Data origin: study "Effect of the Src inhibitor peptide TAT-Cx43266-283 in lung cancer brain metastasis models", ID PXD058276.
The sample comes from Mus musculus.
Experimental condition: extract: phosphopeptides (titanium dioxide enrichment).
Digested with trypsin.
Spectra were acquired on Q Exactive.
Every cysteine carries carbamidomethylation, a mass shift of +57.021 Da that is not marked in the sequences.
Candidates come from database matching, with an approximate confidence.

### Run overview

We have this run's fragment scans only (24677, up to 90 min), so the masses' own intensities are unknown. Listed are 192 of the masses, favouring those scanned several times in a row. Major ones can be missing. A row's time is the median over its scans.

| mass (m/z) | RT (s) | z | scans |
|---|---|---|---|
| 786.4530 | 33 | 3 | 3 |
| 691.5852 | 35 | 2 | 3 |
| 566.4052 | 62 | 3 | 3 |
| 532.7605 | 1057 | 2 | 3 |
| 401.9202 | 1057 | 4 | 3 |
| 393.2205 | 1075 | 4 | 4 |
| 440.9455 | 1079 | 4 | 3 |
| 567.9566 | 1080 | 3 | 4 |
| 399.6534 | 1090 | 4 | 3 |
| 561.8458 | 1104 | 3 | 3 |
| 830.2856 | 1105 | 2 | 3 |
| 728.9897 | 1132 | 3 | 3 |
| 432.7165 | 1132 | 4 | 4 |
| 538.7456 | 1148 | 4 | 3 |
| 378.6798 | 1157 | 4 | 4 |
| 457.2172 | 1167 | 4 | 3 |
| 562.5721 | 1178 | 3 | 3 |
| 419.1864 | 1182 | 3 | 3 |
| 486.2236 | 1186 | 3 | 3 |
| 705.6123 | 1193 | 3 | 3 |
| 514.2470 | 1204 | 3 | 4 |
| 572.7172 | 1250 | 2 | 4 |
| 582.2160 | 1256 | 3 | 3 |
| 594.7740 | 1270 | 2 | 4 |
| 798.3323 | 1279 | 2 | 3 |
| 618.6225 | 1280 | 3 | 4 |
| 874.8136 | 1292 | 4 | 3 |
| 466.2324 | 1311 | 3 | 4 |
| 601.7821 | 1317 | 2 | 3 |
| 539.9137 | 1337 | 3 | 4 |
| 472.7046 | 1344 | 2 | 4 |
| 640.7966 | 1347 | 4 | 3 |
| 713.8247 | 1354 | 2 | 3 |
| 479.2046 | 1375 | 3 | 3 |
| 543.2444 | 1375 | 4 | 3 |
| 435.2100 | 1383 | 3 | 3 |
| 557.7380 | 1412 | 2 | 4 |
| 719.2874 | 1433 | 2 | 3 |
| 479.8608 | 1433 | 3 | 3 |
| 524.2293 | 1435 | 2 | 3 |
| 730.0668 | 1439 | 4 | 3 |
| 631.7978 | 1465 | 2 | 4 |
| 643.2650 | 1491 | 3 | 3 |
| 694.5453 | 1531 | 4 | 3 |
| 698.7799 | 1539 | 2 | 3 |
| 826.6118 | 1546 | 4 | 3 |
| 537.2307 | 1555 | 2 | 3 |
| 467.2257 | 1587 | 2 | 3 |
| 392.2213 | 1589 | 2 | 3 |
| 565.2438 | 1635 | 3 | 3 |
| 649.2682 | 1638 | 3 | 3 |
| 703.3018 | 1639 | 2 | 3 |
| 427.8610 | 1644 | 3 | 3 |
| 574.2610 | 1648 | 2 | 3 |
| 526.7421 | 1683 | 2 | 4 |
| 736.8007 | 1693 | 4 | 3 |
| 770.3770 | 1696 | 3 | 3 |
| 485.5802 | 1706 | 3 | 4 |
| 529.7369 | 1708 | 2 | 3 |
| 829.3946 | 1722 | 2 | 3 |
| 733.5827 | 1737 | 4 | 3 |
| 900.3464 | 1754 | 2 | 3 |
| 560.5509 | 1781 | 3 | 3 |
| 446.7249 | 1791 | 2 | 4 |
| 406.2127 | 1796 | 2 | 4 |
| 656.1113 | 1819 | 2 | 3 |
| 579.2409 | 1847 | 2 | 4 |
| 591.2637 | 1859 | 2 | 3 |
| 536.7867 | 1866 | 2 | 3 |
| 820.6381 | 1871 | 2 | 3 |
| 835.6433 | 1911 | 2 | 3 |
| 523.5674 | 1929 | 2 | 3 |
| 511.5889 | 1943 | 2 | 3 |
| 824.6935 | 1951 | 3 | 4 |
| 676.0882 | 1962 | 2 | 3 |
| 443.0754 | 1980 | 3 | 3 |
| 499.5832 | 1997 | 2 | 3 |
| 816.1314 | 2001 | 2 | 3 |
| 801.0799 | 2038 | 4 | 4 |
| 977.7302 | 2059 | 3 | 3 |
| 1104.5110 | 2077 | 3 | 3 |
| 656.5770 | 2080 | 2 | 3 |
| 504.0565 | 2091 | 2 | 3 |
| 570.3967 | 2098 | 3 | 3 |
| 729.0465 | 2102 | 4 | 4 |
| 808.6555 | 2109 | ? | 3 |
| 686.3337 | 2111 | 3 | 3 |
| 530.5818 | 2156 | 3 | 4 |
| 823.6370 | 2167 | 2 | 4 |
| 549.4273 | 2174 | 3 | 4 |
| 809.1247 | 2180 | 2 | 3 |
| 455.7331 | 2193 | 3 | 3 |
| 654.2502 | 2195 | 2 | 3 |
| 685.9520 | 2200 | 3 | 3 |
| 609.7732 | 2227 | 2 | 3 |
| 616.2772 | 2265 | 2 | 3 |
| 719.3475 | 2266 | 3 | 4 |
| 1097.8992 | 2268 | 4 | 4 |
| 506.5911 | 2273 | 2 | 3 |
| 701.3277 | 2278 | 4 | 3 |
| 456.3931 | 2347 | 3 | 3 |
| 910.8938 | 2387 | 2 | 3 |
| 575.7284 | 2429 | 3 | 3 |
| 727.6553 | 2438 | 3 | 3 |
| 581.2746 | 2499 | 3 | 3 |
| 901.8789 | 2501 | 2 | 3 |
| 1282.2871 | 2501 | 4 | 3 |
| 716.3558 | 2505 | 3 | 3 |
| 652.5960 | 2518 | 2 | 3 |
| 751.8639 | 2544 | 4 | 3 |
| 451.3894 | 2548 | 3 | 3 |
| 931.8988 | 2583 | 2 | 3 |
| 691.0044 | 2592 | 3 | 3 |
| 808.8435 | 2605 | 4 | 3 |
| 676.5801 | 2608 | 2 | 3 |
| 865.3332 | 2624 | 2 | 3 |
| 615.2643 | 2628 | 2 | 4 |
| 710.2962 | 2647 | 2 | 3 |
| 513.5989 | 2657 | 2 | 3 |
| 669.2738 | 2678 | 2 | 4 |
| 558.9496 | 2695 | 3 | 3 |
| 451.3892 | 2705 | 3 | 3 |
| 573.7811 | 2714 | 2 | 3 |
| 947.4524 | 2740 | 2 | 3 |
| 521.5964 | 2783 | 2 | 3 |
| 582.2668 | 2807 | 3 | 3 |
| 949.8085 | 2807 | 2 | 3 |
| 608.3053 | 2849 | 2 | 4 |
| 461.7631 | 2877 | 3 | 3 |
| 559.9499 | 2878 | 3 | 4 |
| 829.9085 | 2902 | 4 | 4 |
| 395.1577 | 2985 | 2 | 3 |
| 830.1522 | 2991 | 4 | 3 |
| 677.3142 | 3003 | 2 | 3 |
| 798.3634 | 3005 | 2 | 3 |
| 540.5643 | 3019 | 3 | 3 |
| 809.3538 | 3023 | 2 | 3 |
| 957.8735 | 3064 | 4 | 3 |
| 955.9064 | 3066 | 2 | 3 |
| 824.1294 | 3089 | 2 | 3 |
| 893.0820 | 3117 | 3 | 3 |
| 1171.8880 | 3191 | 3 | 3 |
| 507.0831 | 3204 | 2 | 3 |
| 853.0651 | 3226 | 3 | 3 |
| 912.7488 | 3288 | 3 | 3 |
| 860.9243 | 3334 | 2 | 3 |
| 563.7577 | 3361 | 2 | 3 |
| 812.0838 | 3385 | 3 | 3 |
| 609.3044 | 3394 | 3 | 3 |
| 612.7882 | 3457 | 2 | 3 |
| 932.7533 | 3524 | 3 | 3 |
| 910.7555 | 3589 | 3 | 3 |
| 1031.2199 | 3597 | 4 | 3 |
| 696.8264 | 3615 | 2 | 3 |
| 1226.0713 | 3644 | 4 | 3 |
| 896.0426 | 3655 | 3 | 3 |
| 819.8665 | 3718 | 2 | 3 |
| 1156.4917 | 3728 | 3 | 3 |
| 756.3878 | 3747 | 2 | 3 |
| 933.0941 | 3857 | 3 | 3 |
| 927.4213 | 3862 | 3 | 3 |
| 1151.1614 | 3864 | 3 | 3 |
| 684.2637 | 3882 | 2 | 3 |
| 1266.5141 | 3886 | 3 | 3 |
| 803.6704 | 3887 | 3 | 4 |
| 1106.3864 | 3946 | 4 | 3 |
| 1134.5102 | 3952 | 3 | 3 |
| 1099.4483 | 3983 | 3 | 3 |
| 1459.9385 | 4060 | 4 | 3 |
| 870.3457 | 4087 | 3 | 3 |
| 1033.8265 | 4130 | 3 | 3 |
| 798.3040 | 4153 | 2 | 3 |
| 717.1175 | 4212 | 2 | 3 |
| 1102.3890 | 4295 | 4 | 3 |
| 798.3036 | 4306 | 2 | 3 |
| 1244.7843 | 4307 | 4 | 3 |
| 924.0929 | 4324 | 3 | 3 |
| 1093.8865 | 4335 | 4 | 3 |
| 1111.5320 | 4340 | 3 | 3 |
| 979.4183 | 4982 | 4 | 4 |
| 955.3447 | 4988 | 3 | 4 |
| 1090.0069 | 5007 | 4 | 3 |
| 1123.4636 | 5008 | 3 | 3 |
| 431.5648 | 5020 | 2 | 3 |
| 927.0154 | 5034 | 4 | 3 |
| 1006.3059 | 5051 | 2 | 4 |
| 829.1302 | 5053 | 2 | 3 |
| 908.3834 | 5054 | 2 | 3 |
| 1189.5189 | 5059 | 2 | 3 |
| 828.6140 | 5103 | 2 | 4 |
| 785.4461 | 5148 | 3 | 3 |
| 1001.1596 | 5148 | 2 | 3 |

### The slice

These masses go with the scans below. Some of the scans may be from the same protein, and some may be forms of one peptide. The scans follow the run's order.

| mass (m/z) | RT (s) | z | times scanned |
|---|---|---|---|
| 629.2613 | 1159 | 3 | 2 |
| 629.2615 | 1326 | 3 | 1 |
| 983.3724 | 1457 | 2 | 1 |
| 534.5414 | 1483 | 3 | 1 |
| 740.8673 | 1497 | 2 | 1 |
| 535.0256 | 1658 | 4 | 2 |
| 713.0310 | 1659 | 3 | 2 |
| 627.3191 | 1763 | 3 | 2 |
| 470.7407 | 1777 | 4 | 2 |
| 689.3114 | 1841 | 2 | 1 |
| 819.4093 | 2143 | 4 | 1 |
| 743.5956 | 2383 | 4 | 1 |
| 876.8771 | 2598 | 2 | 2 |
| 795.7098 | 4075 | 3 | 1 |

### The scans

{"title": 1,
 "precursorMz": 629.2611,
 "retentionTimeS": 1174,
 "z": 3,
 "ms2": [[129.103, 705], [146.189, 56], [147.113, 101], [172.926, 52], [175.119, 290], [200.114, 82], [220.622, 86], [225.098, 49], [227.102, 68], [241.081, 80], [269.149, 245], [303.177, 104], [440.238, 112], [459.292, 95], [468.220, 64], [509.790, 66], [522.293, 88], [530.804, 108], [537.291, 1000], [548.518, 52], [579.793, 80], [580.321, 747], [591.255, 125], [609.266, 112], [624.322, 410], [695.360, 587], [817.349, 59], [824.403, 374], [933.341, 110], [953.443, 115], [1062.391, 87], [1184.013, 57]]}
Sequences that fit:
1) VSEHSS[Phospho]PEEEASPHQR (0.60)
2) VSEHS[Phospho]SPEEEASPHQR (0.20)
3) VS[Phospho]EHSSPEEEASPHQR (0.20)
From: Protein phosphatase 1 regulatory subunit 1B (Ppp1r1b, Q60829)
Fragment assignments under the best match: 175.119 y1, 220.622 y3^2, 225.098 int HS, 227.102 int PE, 269.149 y4^2, 303.177 y2, 440.238 y3, 468.220 y8-18^2, 537.291 y4, 609.266 b6-98, 624.322 y5, 695.360 y6, 824.403 y7, 933.341 b8, 953.443 y8, 1062.391 b9

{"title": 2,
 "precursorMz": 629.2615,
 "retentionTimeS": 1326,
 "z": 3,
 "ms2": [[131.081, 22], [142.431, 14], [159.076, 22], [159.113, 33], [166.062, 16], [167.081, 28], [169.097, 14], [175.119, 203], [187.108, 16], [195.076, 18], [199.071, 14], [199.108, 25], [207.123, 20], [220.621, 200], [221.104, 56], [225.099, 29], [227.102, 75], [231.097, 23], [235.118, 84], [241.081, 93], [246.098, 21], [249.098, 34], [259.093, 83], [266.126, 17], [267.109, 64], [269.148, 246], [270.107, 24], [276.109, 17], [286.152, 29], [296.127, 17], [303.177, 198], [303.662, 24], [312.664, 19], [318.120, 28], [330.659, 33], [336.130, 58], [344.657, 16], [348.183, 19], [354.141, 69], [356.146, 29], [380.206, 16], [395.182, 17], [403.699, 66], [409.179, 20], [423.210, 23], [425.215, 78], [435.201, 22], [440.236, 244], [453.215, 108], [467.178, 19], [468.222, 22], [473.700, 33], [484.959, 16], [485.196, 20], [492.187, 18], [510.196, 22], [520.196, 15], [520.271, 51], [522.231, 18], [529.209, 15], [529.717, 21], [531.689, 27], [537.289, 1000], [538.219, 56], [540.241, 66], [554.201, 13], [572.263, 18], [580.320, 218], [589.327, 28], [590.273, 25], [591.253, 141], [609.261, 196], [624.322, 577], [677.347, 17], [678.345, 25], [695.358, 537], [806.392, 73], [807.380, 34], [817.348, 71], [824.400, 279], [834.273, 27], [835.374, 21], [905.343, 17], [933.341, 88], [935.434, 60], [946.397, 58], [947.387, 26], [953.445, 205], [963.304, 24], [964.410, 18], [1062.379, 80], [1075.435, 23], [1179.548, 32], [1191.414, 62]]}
Sequences that fit:
1) VSEHSS[Phospho]PEEEASPHQR (0.90)
2) VSEHS[Phospho]SPEEEASPHQR (0.05)
From: Protein phosphatase 1 regulatory subunit 1B (Ppp1r1b, Q60829)
Fragment assignments under the best match: 131.081 int AS-28, 159.076 int AS, 159.113 a2, 169.097 b2-18, 175.119 y1, 187.108 b2, 199.108 int PE-28, 207.123 int PH-28, 220.621 y3^2, 225.099 int HS, 227.102 int PE, 231.097 int EE-28, 235.118 int PH, 241.081 int EE-18, 249.098 int EH-18, 259.093 int EE, 266.126 int HQ, 267.109 int EH, 269.148 y4^2, 286.152 y2-17, 303.177 y2, 303.662 y5-18^2, 312.664 y5^2, 336.130 int SEH-18, 348.183 y6^2, 354.141 int SEH, 356.146 int PEE, 403.699 y7-18^2, 423.210 y3-17, 435.201 b4-18, 440.236 y3, 468.222 y8-18^2, 522.231 b5-18, 531.689 b9^2, 537.289 y4, 540.241 b5, 590.273 y10^2, 609.261 b6-98, 624.322 y5, 677.347 y6-18, 695.358 y6, 806.392 y7-18, 807.380 y7-17, 824.400 y7, 905.343 a8, 933.341 b8, 935.434 y8-18, 953.445 y8, 1062.379 b9, 1179.548 y10, 1191.414 b10

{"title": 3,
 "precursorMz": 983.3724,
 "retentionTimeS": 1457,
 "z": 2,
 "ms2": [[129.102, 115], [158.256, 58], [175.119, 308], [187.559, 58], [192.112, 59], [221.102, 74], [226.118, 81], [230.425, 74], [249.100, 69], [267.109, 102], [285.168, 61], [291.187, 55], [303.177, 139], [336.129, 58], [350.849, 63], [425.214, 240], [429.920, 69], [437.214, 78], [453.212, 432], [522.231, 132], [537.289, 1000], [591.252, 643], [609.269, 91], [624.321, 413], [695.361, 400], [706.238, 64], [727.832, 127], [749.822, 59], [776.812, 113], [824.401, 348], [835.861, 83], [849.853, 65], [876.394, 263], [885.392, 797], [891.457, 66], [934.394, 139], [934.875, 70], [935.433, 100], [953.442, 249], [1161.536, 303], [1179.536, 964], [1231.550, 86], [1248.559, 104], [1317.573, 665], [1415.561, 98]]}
Compared with scan 2, the neutral mass is about 79.97 Da heavier. Recurring here: scan 2's y1, y2, y4, y5, y6, y7, y8 and y10.
Sequences that fit:
1) VSEHS[Phospho]S[Phospho]PEEEASPHQR (0.99)
From: Protein phosphatase 1 regulatory subunit 1B (Ppp1r1b, Q60829)
Fragment assignments: 175.119 y1, 249.100 int EH-18, 267.109 int EH, 285.168 y2-18, 303.177 y2, 425.214 a4, 453.212 b4, 522.231 b5-98, 537.289 y4, 624.321 y5, 695.361 y6, 776.812 y13-98^2, 824.401 y7, 935.433 y8-18, 953.442 y8, 1161.536 y10-18, 1179.536 y10, 1248.559 y11-98, 1415.561 y12-98

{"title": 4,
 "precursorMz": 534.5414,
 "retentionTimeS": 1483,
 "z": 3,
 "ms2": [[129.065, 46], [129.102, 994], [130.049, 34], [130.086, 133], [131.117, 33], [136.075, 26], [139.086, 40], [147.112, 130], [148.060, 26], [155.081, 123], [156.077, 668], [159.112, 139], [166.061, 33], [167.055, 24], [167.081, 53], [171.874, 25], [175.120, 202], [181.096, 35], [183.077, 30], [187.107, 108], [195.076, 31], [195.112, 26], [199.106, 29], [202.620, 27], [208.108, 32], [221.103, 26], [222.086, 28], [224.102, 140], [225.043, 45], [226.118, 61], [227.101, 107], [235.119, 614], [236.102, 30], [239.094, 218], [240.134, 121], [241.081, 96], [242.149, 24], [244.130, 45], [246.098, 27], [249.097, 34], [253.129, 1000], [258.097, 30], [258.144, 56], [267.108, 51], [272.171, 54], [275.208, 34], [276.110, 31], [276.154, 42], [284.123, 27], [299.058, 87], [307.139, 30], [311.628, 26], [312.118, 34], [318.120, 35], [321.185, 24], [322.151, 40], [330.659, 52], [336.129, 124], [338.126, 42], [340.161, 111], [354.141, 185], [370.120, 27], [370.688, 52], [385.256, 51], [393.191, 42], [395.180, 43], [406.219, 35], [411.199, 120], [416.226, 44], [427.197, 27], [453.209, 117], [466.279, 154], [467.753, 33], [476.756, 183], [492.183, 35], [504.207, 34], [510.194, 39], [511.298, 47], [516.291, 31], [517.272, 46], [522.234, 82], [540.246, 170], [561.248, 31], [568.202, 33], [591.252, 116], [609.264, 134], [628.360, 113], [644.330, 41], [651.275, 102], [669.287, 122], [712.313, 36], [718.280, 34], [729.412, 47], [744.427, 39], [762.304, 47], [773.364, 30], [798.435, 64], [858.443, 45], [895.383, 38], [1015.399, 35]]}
Against scan 2, this peptide measures about 284.16 Da lighter. Shared peaks include that scan's b2 and b5. Moved by the same mass: that scan's y3 to 156.077 (y1 here), y4 to 253.129 (y2 here), y5 to 340.161 (y3 here), y6 to 411.199 (y4 here), y8 to 669.287 (y6 here).
Sequences that fit:
1) VSEHSS[Phospho]PEEEASPH (0.80)
2) VSEHS[Phospho]SPEEEASPH (0.15)
From: Protein phosphatase 1 regulatory subunit 1B (Ppp1r1b, Q60829)
Fragment assignments under the best match: 156.077 y1, 159.112 a2, 187.107 b2, 235.119 y2-18, 253.129 y2, 322.151 y3-18, 336.129 int SEH-18, 340.161 y3, 354.141 int SEH, 393.191 y4-18, 411.199 y4, 453.209 b4, 522.234 b5-18, 540.246 b5, 609.264 b6-98, 651.275 y6-18, 669.287 y6, 895.383 y8

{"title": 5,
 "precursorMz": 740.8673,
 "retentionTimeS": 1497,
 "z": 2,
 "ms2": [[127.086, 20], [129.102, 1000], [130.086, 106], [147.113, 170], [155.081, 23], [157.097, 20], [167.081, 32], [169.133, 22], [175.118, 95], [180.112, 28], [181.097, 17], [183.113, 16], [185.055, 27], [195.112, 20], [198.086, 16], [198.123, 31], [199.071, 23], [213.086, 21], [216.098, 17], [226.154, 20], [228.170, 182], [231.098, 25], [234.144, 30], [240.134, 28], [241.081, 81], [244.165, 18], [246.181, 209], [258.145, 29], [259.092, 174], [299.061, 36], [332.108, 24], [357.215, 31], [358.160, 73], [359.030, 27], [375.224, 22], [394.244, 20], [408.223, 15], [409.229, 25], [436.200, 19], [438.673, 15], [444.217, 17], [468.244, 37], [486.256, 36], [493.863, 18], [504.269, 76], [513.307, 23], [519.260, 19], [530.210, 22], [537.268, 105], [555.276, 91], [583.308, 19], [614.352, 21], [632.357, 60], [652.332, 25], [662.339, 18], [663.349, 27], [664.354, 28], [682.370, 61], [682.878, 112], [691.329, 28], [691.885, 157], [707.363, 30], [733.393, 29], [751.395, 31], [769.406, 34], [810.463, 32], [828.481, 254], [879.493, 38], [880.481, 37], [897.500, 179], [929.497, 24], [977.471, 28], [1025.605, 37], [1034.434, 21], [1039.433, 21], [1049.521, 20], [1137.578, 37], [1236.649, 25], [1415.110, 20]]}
Sequences that fit:
1) EEVKS[Phospho]PVKEEVK (0.99)
From: Neurofilament heavy polypeptide (Nefh, P19246)
Fragment assignments: 129.102 y1-18, 130.086 y1-17, 147.113 y1, 228.170 y2-18, 231.098 a2, 240.134 int KE-18, 241.081 b2-18, 246.181 y2, 258.145 int KE, 259.092 b2, 357.215 y3-18, 358.160 b3, 375.224 y3, 468.244 b4-18, 486.256 b4, 504.269 y4, 513.307 y9-98^2, 555.276 b5-98, 583.308 int PVKEE, 614.352 y5-18, 632.357 y5, 652.332 b6-98, 691.885 precursor-98^2, 751.395 b7-98, 810.463 y7-18, 828.481 y7, 879.493 b8-98, 897.500 y8-98, 977.471 b8, 1025.605 y9-98, 1137.578 b10-98, 1236.649 b11-98

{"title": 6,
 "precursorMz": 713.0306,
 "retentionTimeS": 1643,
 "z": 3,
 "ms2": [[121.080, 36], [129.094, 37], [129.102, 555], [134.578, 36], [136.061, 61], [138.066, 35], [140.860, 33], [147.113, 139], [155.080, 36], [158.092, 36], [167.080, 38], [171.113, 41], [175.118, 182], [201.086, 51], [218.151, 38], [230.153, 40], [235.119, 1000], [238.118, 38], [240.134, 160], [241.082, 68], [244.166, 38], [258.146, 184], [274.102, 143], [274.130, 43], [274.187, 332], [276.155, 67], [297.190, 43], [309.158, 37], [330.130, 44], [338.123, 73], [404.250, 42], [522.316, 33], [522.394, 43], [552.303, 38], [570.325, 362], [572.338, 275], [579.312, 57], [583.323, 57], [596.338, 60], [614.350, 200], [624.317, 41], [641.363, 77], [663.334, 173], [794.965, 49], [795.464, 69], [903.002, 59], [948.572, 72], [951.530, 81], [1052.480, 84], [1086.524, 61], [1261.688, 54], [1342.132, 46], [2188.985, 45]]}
Sequences that fit:
1) HPTDIRPPEQVKS[Phospho]PAKEK (0.90)
From: Neurofilament heavy polypeptide (Nefh, P19246)
Fragment assignments: 129.102 y1-18, 147.113 y1, 235.119 b2, 258.146 y2-18, 276.155 y2, 297.190 int PAK, 404.250 y3, 572.338 y5, 583.323 int PTDIR, 641.363 y6-98, 794.965 y14-98^2, 795.464 y14-98^2 iso1, 903.002 y16-98^2, 951.530 y17-98^2

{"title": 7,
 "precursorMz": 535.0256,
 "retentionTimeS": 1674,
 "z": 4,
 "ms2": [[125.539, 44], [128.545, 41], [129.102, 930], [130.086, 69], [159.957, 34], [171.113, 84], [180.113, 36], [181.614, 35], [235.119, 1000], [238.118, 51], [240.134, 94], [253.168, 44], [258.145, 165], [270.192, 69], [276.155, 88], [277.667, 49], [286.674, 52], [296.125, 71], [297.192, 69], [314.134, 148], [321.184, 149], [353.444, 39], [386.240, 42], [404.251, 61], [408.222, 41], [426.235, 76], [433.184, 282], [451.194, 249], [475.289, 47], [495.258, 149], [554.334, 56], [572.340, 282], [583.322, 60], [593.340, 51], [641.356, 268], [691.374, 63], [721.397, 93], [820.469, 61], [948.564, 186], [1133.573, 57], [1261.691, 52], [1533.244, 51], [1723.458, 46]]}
Same neutral mass as scan 6, in a different charge state. The peaks in common include scan 6's b2, y2, y3 and y5.
Sequences that fit:
1) HPTDIRPPEQVKS[Phospho]PAKEK (0.90)
From: Neurofilament heavy polypeptide (Nefh, P19246)
Fragment assignments: 129.102 y1-18, 130.086 y1-17, 235.119 b2, 258.145 y2-18, 270.192 int IR, 276.155 y2, 277.667 y5-18^2, 286.674 y5^2, 296.125 int PTD-18, 297.192 int PAK, 314.134 int PTD, 321.184 y6-98^2, 386.240 y3-18, 404.251 y3, 426.235 int PAKE, 433.184 b4-18, 451.194 b4, 475.289 y4, 554.334 y5-18, 572.340 y5, 583.322 int PTDIR, 641.356 y6-98

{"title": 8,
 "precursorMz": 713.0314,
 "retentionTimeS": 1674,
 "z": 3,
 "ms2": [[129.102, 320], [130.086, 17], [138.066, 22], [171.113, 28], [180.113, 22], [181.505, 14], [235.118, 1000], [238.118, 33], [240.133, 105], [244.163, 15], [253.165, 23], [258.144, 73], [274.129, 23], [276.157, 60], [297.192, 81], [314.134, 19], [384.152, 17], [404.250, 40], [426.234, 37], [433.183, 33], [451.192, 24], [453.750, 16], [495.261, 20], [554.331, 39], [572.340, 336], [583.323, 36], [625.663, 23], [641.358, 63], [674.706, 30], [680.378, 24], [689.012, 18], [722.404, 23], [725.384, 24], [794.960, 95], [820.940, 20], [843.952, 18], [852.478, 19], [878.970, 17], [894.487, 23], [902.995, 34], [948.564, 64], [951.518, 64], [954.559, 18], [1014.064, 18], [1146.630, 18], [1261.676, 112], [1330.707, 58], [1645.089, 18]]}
The same neutral mass as scan 7, at another charge and at about the same time. Recurring here: that scan's b2, b4, y2, y3 and y5.
Sequences that fit:
1) HPTDIRPPEQVKS[Phospho]PAKEK (0.90)
From: Neurofilament heavy polypeptide (Nefh, P19246)
Fragment assignments: 129.102 y1-18, 130.086 y1-17, 235.118 b2, 258.144 y2-18, 276.157 y2, 297.192 int PAK, 314.134 int PTD, 404.250 y3, 426.234 int PAKE, 433.183 b4-18, 451.192 b4, 554.331 y5-18, 572.340 y5, 583.323 int PTDIR, 641.358 y6-98, 680.378 precursor-98^3, 794.960 y14-98^2, 843.952 y14^2, 852.478 y15-98^2, 902.995 y16-98^2, 951.518 y17-98^2

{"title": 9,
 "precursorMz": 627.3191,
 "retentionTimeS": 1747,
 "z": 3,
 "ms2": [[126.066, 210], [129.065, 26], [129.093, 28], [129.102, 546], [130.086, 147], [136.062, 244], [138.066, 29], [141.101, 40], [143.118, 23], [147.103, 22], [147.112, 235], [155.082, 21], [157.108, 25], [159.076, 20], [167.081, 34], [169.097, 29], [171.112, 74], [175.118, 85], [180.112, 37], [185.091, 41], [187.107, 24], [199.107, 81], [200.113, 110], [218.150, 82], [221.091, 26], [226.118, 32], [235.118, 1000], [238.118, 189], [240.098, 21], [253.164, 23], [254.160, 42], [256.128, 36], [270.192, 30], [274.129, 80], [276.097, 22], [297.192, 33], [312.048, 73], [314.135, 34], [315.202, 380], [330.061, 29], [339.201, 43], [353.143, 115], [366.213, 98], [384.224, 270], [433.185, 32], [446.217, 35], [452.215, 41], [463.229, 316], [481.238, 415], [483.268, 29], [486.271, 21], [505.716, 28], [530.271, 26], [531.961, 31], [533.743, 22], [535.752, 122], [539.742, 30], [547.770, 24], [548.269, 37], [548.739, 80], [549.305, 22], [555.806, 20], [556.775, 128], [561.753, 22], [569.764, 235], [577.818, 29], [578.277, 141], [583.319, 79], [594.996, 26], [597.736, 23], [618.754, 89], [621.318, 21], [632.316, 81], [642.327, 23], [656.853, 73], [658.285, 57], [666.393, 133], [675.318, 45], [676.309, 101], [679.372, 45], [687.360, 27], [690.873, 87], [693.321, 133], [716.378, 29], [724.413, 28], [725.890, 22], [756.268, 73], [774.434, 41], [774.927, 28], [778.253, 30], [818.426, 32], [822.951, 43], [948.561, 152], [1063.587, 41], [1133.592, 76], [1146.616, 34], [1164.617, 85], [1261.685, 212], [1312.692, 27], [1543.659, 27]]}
Compared with scan 6, this peptide measures about 257.13 Da lighter. Recurring here: scan 6's b2 and y1. Moved by the same mass: scan 6's y5 to 315.202 (y3 here).
Sequences that fit:
1) HPTDIRPPEQVKS[Phospho]PAK (0.98)
From: Neurofilament heavy polypeptide (Nefh, P19246)
Fragment assignments: 129.102 y1-18, 130.086 y1-17, 147.112 y1, 218.150 y2, 235.118 b2, 297.192 y3-18, 314.135 int PTD, 315.202 y3, 384.224 y4-98, 433.185 b4-18, 452.215 int PPEQ, 483.268 y9-98^2, 486.271 int TDIR, 583.319 int PTDIR, 621.318 precursor-18^3, 666.393 y12-98^2, 690.873 b12-18^2, 774.434 y14-98^2, 818.426 b15-98^2, 822.951 y15-98^2

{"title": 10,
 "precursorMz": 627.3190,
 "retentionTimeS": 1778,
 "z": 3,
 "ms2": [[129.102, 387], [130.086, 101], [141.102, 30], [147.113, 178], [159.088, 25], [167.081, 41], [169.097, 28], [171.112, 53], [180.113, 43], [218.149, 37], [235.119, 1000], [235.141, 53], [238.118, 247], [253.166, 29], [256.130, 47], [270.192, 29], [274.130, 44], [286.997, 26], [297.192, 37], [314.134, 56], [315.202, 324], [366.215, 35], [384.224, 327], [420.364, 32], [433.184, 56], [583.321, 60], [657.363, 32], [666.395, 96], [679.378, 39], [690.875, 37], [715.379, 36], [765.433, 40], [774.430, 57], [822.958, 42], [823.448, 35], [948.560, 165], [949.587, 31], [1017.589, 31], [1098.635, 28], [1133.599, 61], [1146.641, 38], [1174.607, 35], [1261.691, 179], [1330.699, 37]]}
Same precursor as scan 9. The peaks in common include scan 9's b2, y1, y2 and y3.
Sequences that fit:
1) HPTDIRPPEQVKS[Phospho]PAK (0.90)
From: Neurofilament heavy polypeptide (Nefh, P19246)
Fragment assignments: 129.102 y1-18, 130.086 y1-17, 141.102 int PA-28, 147.113 y1, 169.097 int PA, 218.149 y2, 235.119 b2, 270.192 int IR, 297.192 y3-18, 314.134 int PTD, 315.202 y3, 384.224 y4-98, 433.184 b4-18, 583.321 int PTDIR, 666.395 y12-98^2, 679.378 int PPEQVK, 690.875 b12-18^2, 715.379 y12^2, 774.430 y14-98^2, 822.958 y15-98^2

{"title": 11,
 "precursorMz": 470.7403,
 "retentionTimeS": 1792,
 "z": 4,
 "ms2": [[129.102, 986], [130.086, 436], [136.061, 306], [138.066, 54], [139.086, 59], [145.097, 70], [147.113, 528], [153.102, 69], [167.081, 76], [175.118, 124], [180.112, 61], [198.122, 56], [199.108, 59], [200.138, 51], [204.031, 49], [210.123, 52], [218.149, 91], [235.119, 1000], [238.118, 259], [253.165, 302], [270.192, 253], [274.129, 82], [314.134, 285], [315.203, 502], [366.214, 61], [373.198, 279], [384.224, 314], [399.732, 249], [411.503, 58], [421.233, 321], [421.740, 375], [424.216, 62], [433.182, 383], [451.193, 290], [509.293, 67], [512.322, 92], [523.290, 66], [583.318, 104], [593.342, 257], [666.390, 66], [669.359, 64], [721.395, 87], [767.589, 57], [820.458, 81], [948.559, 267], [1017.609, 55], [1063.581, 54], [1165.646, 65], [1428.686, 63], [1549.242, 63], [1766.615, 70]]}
Same neutral mass as scan 10, in a different charge state and at about the same time. Shared peaks include scan 10's b2, y1, y2 and y3.
Sequences that fit:
1) HPTDIRPPEQVKS[Phospho]PAK (0.90)
From: Neurofilament heavy polypeptide (Nefh, P19246)
Fragment assignments: 129.102 y1-18, 130.086 y1-17, 147.113 y1, 200.138 y2-18, 218.149 y2, 235.119 b2, 314.134 int PTD, 315.203 y3, 384.224 y4-98, 433.182 b4-18, 451.193 b4, 512.322 y5-98, 583.318 int PTDIR, 666.390 y12-98^2

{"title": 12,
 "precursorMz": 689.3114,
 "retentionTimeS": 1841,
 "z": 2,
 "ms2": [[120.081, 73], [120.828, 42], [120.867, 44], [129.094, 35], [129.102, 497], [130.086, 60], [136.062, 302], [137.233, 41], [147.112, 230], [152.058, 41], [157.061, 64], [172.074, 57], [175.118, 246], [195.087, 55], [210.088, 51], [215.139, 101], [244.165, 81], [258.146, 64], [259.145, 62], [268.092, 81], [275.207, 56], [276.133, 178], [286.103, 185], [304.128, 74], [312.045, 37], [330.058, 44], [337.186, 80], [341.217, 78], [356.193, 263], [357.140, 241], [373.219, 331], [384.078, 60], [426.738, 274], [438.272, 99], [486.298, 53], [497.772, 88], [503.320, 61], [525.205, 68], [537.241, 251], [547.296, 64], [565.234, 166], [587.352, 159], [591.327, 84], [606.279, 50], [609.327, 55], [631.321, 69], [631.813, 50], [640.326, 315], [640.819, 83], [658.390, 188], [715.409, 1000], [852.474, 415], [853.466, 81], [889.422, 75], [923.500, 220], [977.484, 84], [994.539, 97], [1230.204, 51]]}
Sequences that fit:
1) SS[Phospho]EAAHGATLPTR (0.70)
2) S[Phospho]SEAAHGATLPTR (0.25)
From: Spectrin beta chain (Sptbn2, Q68FG2)
Fragment assignments under the best match: 157.061 b2-98, 175.118 y1, 195.087 int HG, 215.139 int TL, 259.145 y2-17, 286.103 b3-98, 356.193 y3-17, 357.140 b4-98, 373.219 y3, 384.078 b3, 426.738 y8^2, 486.298 y4, 497.772 y10^2, 565.234 b6-98, 587.352 y5, 640.326 precursor-98^2, 658.390 y6, 715.409 y7, 852.474 y8, 923.500 y9, 994.539 y10

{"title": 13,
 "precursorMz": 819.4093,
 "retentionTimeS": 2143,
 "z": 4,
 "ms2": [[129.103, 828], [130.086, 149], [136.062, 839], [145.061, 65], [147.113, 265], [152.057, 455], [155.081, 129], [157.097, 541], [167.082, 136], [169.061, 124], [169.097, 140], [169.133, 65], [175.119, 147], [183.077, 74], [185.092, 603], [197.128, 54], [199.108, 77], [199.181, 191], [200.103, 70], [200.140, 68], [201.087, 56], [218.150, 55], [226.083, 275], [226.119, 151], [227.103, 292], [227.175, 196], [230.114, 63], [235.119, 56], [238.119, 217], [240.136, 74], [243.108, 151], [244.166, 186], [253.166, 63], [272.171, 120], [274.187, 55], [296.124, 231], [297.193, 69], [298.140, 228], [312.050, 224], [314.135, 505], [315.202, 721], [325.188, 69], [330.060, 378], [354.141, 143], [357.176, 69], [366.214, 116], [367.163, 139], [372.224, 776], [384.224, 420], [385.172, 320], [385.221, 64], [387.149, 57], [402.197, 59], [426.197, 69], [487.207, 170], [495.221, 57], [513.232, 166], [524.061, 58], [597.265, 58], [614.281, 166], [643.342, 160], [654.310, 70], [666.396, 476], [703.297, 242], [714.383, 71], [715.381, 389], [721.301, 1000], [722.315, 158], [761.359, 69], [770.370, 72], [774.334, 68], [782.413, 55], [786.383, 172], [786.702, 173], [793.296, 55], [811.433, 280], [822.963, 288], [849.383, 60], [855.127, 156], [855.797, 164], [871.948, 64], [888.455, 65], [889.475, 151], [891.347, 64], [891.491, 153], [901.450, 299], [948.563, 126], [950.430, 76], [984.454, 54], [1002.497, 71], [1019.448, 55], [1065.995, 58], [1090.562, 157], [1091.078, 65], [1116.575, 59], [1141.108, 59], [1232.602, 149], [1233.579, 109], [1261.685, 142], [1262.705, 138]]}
Compared with scan 9, this peptide measures about 1394.67 Da heavier. Shared peaks include scan 9's y1, y2 and y3.
Sequences that fit:
1) SPEAQTPVQEEAKHPTDIRPPEQVKS[Phospho]PAK (0.90)
From: Neurofilament heavy polypeptide (Nefh, P19246)
Fragment assignments: 129.103 y1-18, 130.086 y1-17, 147.113 y1, 157.097 a2, 167.082 b2-18, 185.092 b2, 200.140 y2-18, 218.150 y2, 296.124 b3-18, 297.193 y3-18, 298.140 int PEA, 314.135 b3, 315.202 y3, 325.188 int PVQ, 357.176 a4, 367.163 b4-18, 384.224 y4-98, 385.172 b4, 385.221 int DIR, 387.149 int QEE, 426.197 int PEAQ, 495.221 b5-18, 513.232 b5, 614.281 b6, 654.310 int PVQEEA, 666.396 y12-98^2, 715.381 y12^2, 822.963 y15-98^2, 871.948 y15^2, 891.491 y16-98^2

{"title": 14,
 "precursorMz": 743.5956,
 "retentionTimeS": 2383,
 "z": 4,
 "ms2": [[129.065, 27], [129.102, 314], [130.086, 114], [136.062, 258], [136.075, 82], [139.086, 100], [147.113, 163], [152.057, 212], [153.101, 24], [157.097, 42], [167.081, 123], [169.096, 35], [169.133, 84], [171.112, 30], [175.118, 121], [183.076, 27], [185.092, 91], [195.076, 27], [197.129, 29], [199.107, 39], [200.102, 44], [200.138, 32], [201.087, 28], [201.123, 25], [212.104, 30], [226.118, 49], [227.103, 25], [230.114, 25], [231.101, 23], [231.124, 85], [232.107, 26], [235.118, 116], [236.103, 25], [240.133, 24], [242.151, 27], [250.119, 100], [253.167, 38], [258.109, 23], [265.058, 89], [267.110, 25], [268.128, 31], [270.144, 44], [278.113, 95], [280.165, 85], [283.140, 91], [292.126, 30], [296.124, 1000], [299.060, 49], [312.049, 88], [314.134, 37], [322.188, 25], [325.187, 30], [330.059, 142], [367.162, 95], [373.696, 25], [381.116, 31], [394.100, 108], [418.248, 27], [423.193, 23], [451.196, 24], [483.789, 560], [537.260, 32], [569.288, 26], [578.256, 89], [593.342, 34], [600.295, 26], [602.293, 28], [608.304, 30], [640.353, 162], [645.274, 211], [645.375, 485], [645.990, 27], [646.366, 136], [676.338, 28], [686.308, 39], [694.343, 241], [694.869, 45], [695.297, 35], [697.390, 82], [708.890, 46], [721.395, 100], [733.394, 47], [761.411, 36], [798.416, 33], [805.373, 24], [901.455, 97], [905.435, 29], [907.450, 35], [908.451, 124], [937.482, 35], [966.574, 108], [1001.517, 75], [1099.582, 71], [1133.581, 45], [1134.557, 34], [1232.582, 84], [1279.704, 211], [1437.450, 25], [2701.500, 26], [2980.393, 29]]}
Sequences that fit:
1) S[Phospho]PEAQT[Phospho]PVQEEAKHPTDIRPPEQVK (0.90)
From: Neurofilament heavy polypeptide (Nefh, P19246)
Fragment assignments: 129.102 y1-18, 130.086 y1-17, 147.113 y1, 167.081 b2-98, 265.058 b2, 296.124 b3-98, 314.134 int PTD, 325.187 int PVQ, 367.162 b4-98, 381.116 int AQT[Phospho], 394.100 b3, 418.248 y7-18^2, 451.196 int HPTD, 483.789 y8^2, 640.353 y11^2, 697.390 y6, 708.890 y12^2, 733.394 y19^3, 937.482 y16^2, 966.574 y8, 1001.517 y17^2, 1099.582 y19^2, 1279.704 y11

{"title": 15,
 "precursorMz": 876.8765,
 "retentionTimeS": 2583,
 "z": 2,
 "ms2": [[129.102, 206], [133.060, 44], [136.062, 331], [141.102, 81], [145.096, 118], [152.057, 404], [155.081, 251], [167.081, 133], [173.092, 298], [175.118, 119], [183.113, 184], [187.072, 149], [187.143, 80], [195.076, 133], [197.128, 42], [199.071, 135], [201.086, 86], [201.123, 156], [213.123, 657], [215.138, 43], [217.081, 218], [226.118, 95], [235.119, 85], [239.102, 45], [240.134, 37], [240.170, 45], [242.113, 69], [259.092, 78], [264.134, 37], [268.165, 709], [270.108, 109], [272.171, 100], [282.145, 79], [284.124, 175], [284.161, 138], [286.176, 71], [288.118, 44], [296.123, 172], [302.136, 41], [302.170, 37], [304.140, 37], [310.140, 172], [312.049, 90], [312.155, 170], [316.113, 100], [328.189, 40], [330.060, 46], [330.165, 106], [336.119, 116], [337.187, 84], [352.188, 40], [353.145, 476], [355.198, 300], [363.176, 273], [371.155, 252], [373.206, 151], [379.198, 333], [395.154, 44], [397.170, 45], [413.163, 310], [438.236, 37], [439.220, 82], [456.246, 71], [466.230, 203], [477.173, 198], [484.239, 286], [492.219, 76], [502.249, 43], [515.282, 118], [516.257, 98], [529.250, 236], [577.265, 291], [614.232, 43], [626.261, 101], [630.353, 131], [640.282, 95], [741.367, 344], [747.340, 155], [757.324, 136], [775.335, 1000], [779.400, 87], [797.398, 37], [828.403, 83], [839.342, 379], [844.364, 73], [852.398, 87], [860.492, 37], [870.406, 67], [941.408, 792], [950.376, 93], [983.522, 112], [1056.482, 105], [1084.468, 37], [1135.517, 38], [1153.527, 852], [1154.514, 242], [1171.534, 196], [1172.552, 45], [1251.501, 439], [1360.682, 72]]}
Sequences that fit:
1) ATLSEPGEEPQHPS[Phospho]PP (0.99)
From: Protein phosphatase 1 regulatory subunit 1B (Ppp1r1b, Q60829)
Fragment assignments: 145.096 a2, 155.081 b2-18, 173.092 b2, 213.123 y2, 268.165 b3-18, 282.145 y3-98, 284.124 int EPG, 284.161 int TLS-18, 286.176 b3, 302.170 int TLS, 312.155 int LSE-18, 316.113 int GEE, 330.165 int LSE, 355.198 b4-18, 363.176 int PQH, 371.155 int SEPG, 373.206 b4, 379.198 y4-98, 413.163 int EPGE, 477.173 y4, 484.239 b5-18, 492.219 int EPQH, 502.249 b5, 516.257 y5-98, 577.265 y11-98^2, 614.232 y5, 741.367 y7-98, 839.342 y7, 870.406 y8-98, 950.376 y8-18, 1153.527 y11-98, 1251.501 y11

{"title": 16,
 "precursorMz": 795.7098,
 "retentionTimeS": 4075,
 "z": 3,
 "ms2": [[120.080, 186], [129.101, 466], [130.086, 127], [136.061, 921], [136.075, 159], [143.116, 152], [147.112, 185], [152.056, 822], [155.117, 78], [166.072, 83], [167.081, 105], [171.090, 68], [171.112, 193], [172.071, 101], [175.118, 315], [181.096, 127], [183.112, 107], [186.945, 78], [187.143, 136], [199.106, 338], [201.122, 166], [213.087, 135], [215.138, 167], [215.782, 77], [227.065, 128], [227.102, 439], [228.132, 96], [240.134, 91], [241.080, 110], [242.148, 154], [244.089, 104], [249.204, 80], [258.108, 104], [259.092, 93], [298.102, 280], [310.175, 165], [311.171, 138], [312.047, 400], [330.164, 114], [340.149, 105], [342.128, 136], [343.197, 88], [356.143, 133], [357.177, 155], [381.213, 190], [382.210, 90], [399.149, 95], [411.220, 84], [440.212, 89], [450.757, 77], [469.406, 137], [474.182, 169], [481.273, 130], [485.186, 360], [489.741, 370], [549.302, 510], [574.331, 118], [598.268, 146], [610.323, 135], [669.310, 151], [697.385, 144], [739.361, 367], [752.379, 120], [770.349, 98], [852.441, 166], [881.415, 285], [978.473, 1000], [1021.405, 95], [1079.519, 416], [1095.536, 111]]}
Sequences that fit:
1) VAS[Phospho]LQEELQDITPEEEIAYK (0.99)
From: Ankyrin repeat domain-containing protein 34B (Ankrd34b, Q3UUF8)
Fragment assignments: 129.101 y1-18, 130.086 y1-17, 136.075 immonium Y, 143.116 a2, 147.112 y1, 171.112 b2, 240.134 b3-98, 310.175 y2, 330.164 int DIT, 356.143 int PEE, 357.177 int LQD, 381.213 y3, 481.273 b5-98, 485.186 int PEEE, 489.741 y8^2, 598.268 int PEEEI, 610.323 b6-98, 669.310 int PEEEIA, 739.361 b7-98, 752.379 y6, 852.441 b8-98, 881.415 y7, 978.473 y8, 1079.519 y9, 1095.536 b10-98

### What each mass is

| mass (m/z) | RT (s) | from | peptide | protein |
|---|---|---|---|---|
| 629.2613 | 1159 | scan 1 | VSEHSS[Phospho]PEEEASPHQR (site uncertain) | Ppp1r1b |
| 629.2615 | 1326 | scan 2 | VSEHSS[Phospho]PEEEASPHQR (site uncertain) | Ppp1r1b |
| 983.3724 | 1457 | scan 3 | VSEHS[Phospho]S[Phospho]PEEEASPHQR | Ppp1r1b |
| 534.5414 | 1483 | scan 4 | VSEHSS[Phospho]PEEEASPH (site uncertain) | Ppp1r1b |
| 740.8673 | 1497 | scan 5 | EEVKS[Phospho]PVKEEVK | Nefh |
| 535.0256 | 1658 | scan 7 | HPTDIRPPEQVKS[Phospho]PAKEK | Nefh |
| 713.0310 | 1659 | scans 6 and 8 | HPTDIRPPEQVKS[Phospho]PAKEK | Nefh |
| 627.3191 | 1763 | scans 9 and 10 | HPTDIRPPEQVKS[Phospho]PAK | Nefh |
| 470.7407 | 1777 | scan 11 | HPTDIRPPEQVKS[Phospho]PAK | Nefh |
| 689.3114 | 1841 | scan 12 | SS[Phospho]EAAHGATLPTR (site uncertain) | Sptbn2 |
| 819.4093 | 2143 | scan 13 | SPEAQTPVQEEAKHPTDIRPPEQVKS[Phospho]PAK | Nefh |
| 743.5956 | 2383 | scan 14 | S[Phospho]PEAQT[Phospho]PVQEEAKHPTDIRPPEQVK | Nefh |
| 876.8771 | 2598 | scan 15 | ATLSEPGEEPQHPS[Phospho]PP | Ppp1r1b |
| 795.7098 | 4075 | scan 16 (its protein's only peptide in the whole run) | VAS[Phospho]LQEELQDITPEEEIAYK | Ankrd34b (rests on one peptide) |

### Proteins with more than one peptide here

- Scans 1, 2, 3, 4 and 15: 3 peptides of Protein phosphatase 1 regulatory subunit 1B (Ppp1r1b, Q60829). These scans cover residues 41-56 and 179-194 of its 194 residues.
- Scans 5, 6, 7, 8, 9, 10, 11, 13 and 14: 5 peptides of Neurofilament heavy polypeptide (Nefh, P19246). These scans cover residues 834-864 and 884-895 of its 1090 residues.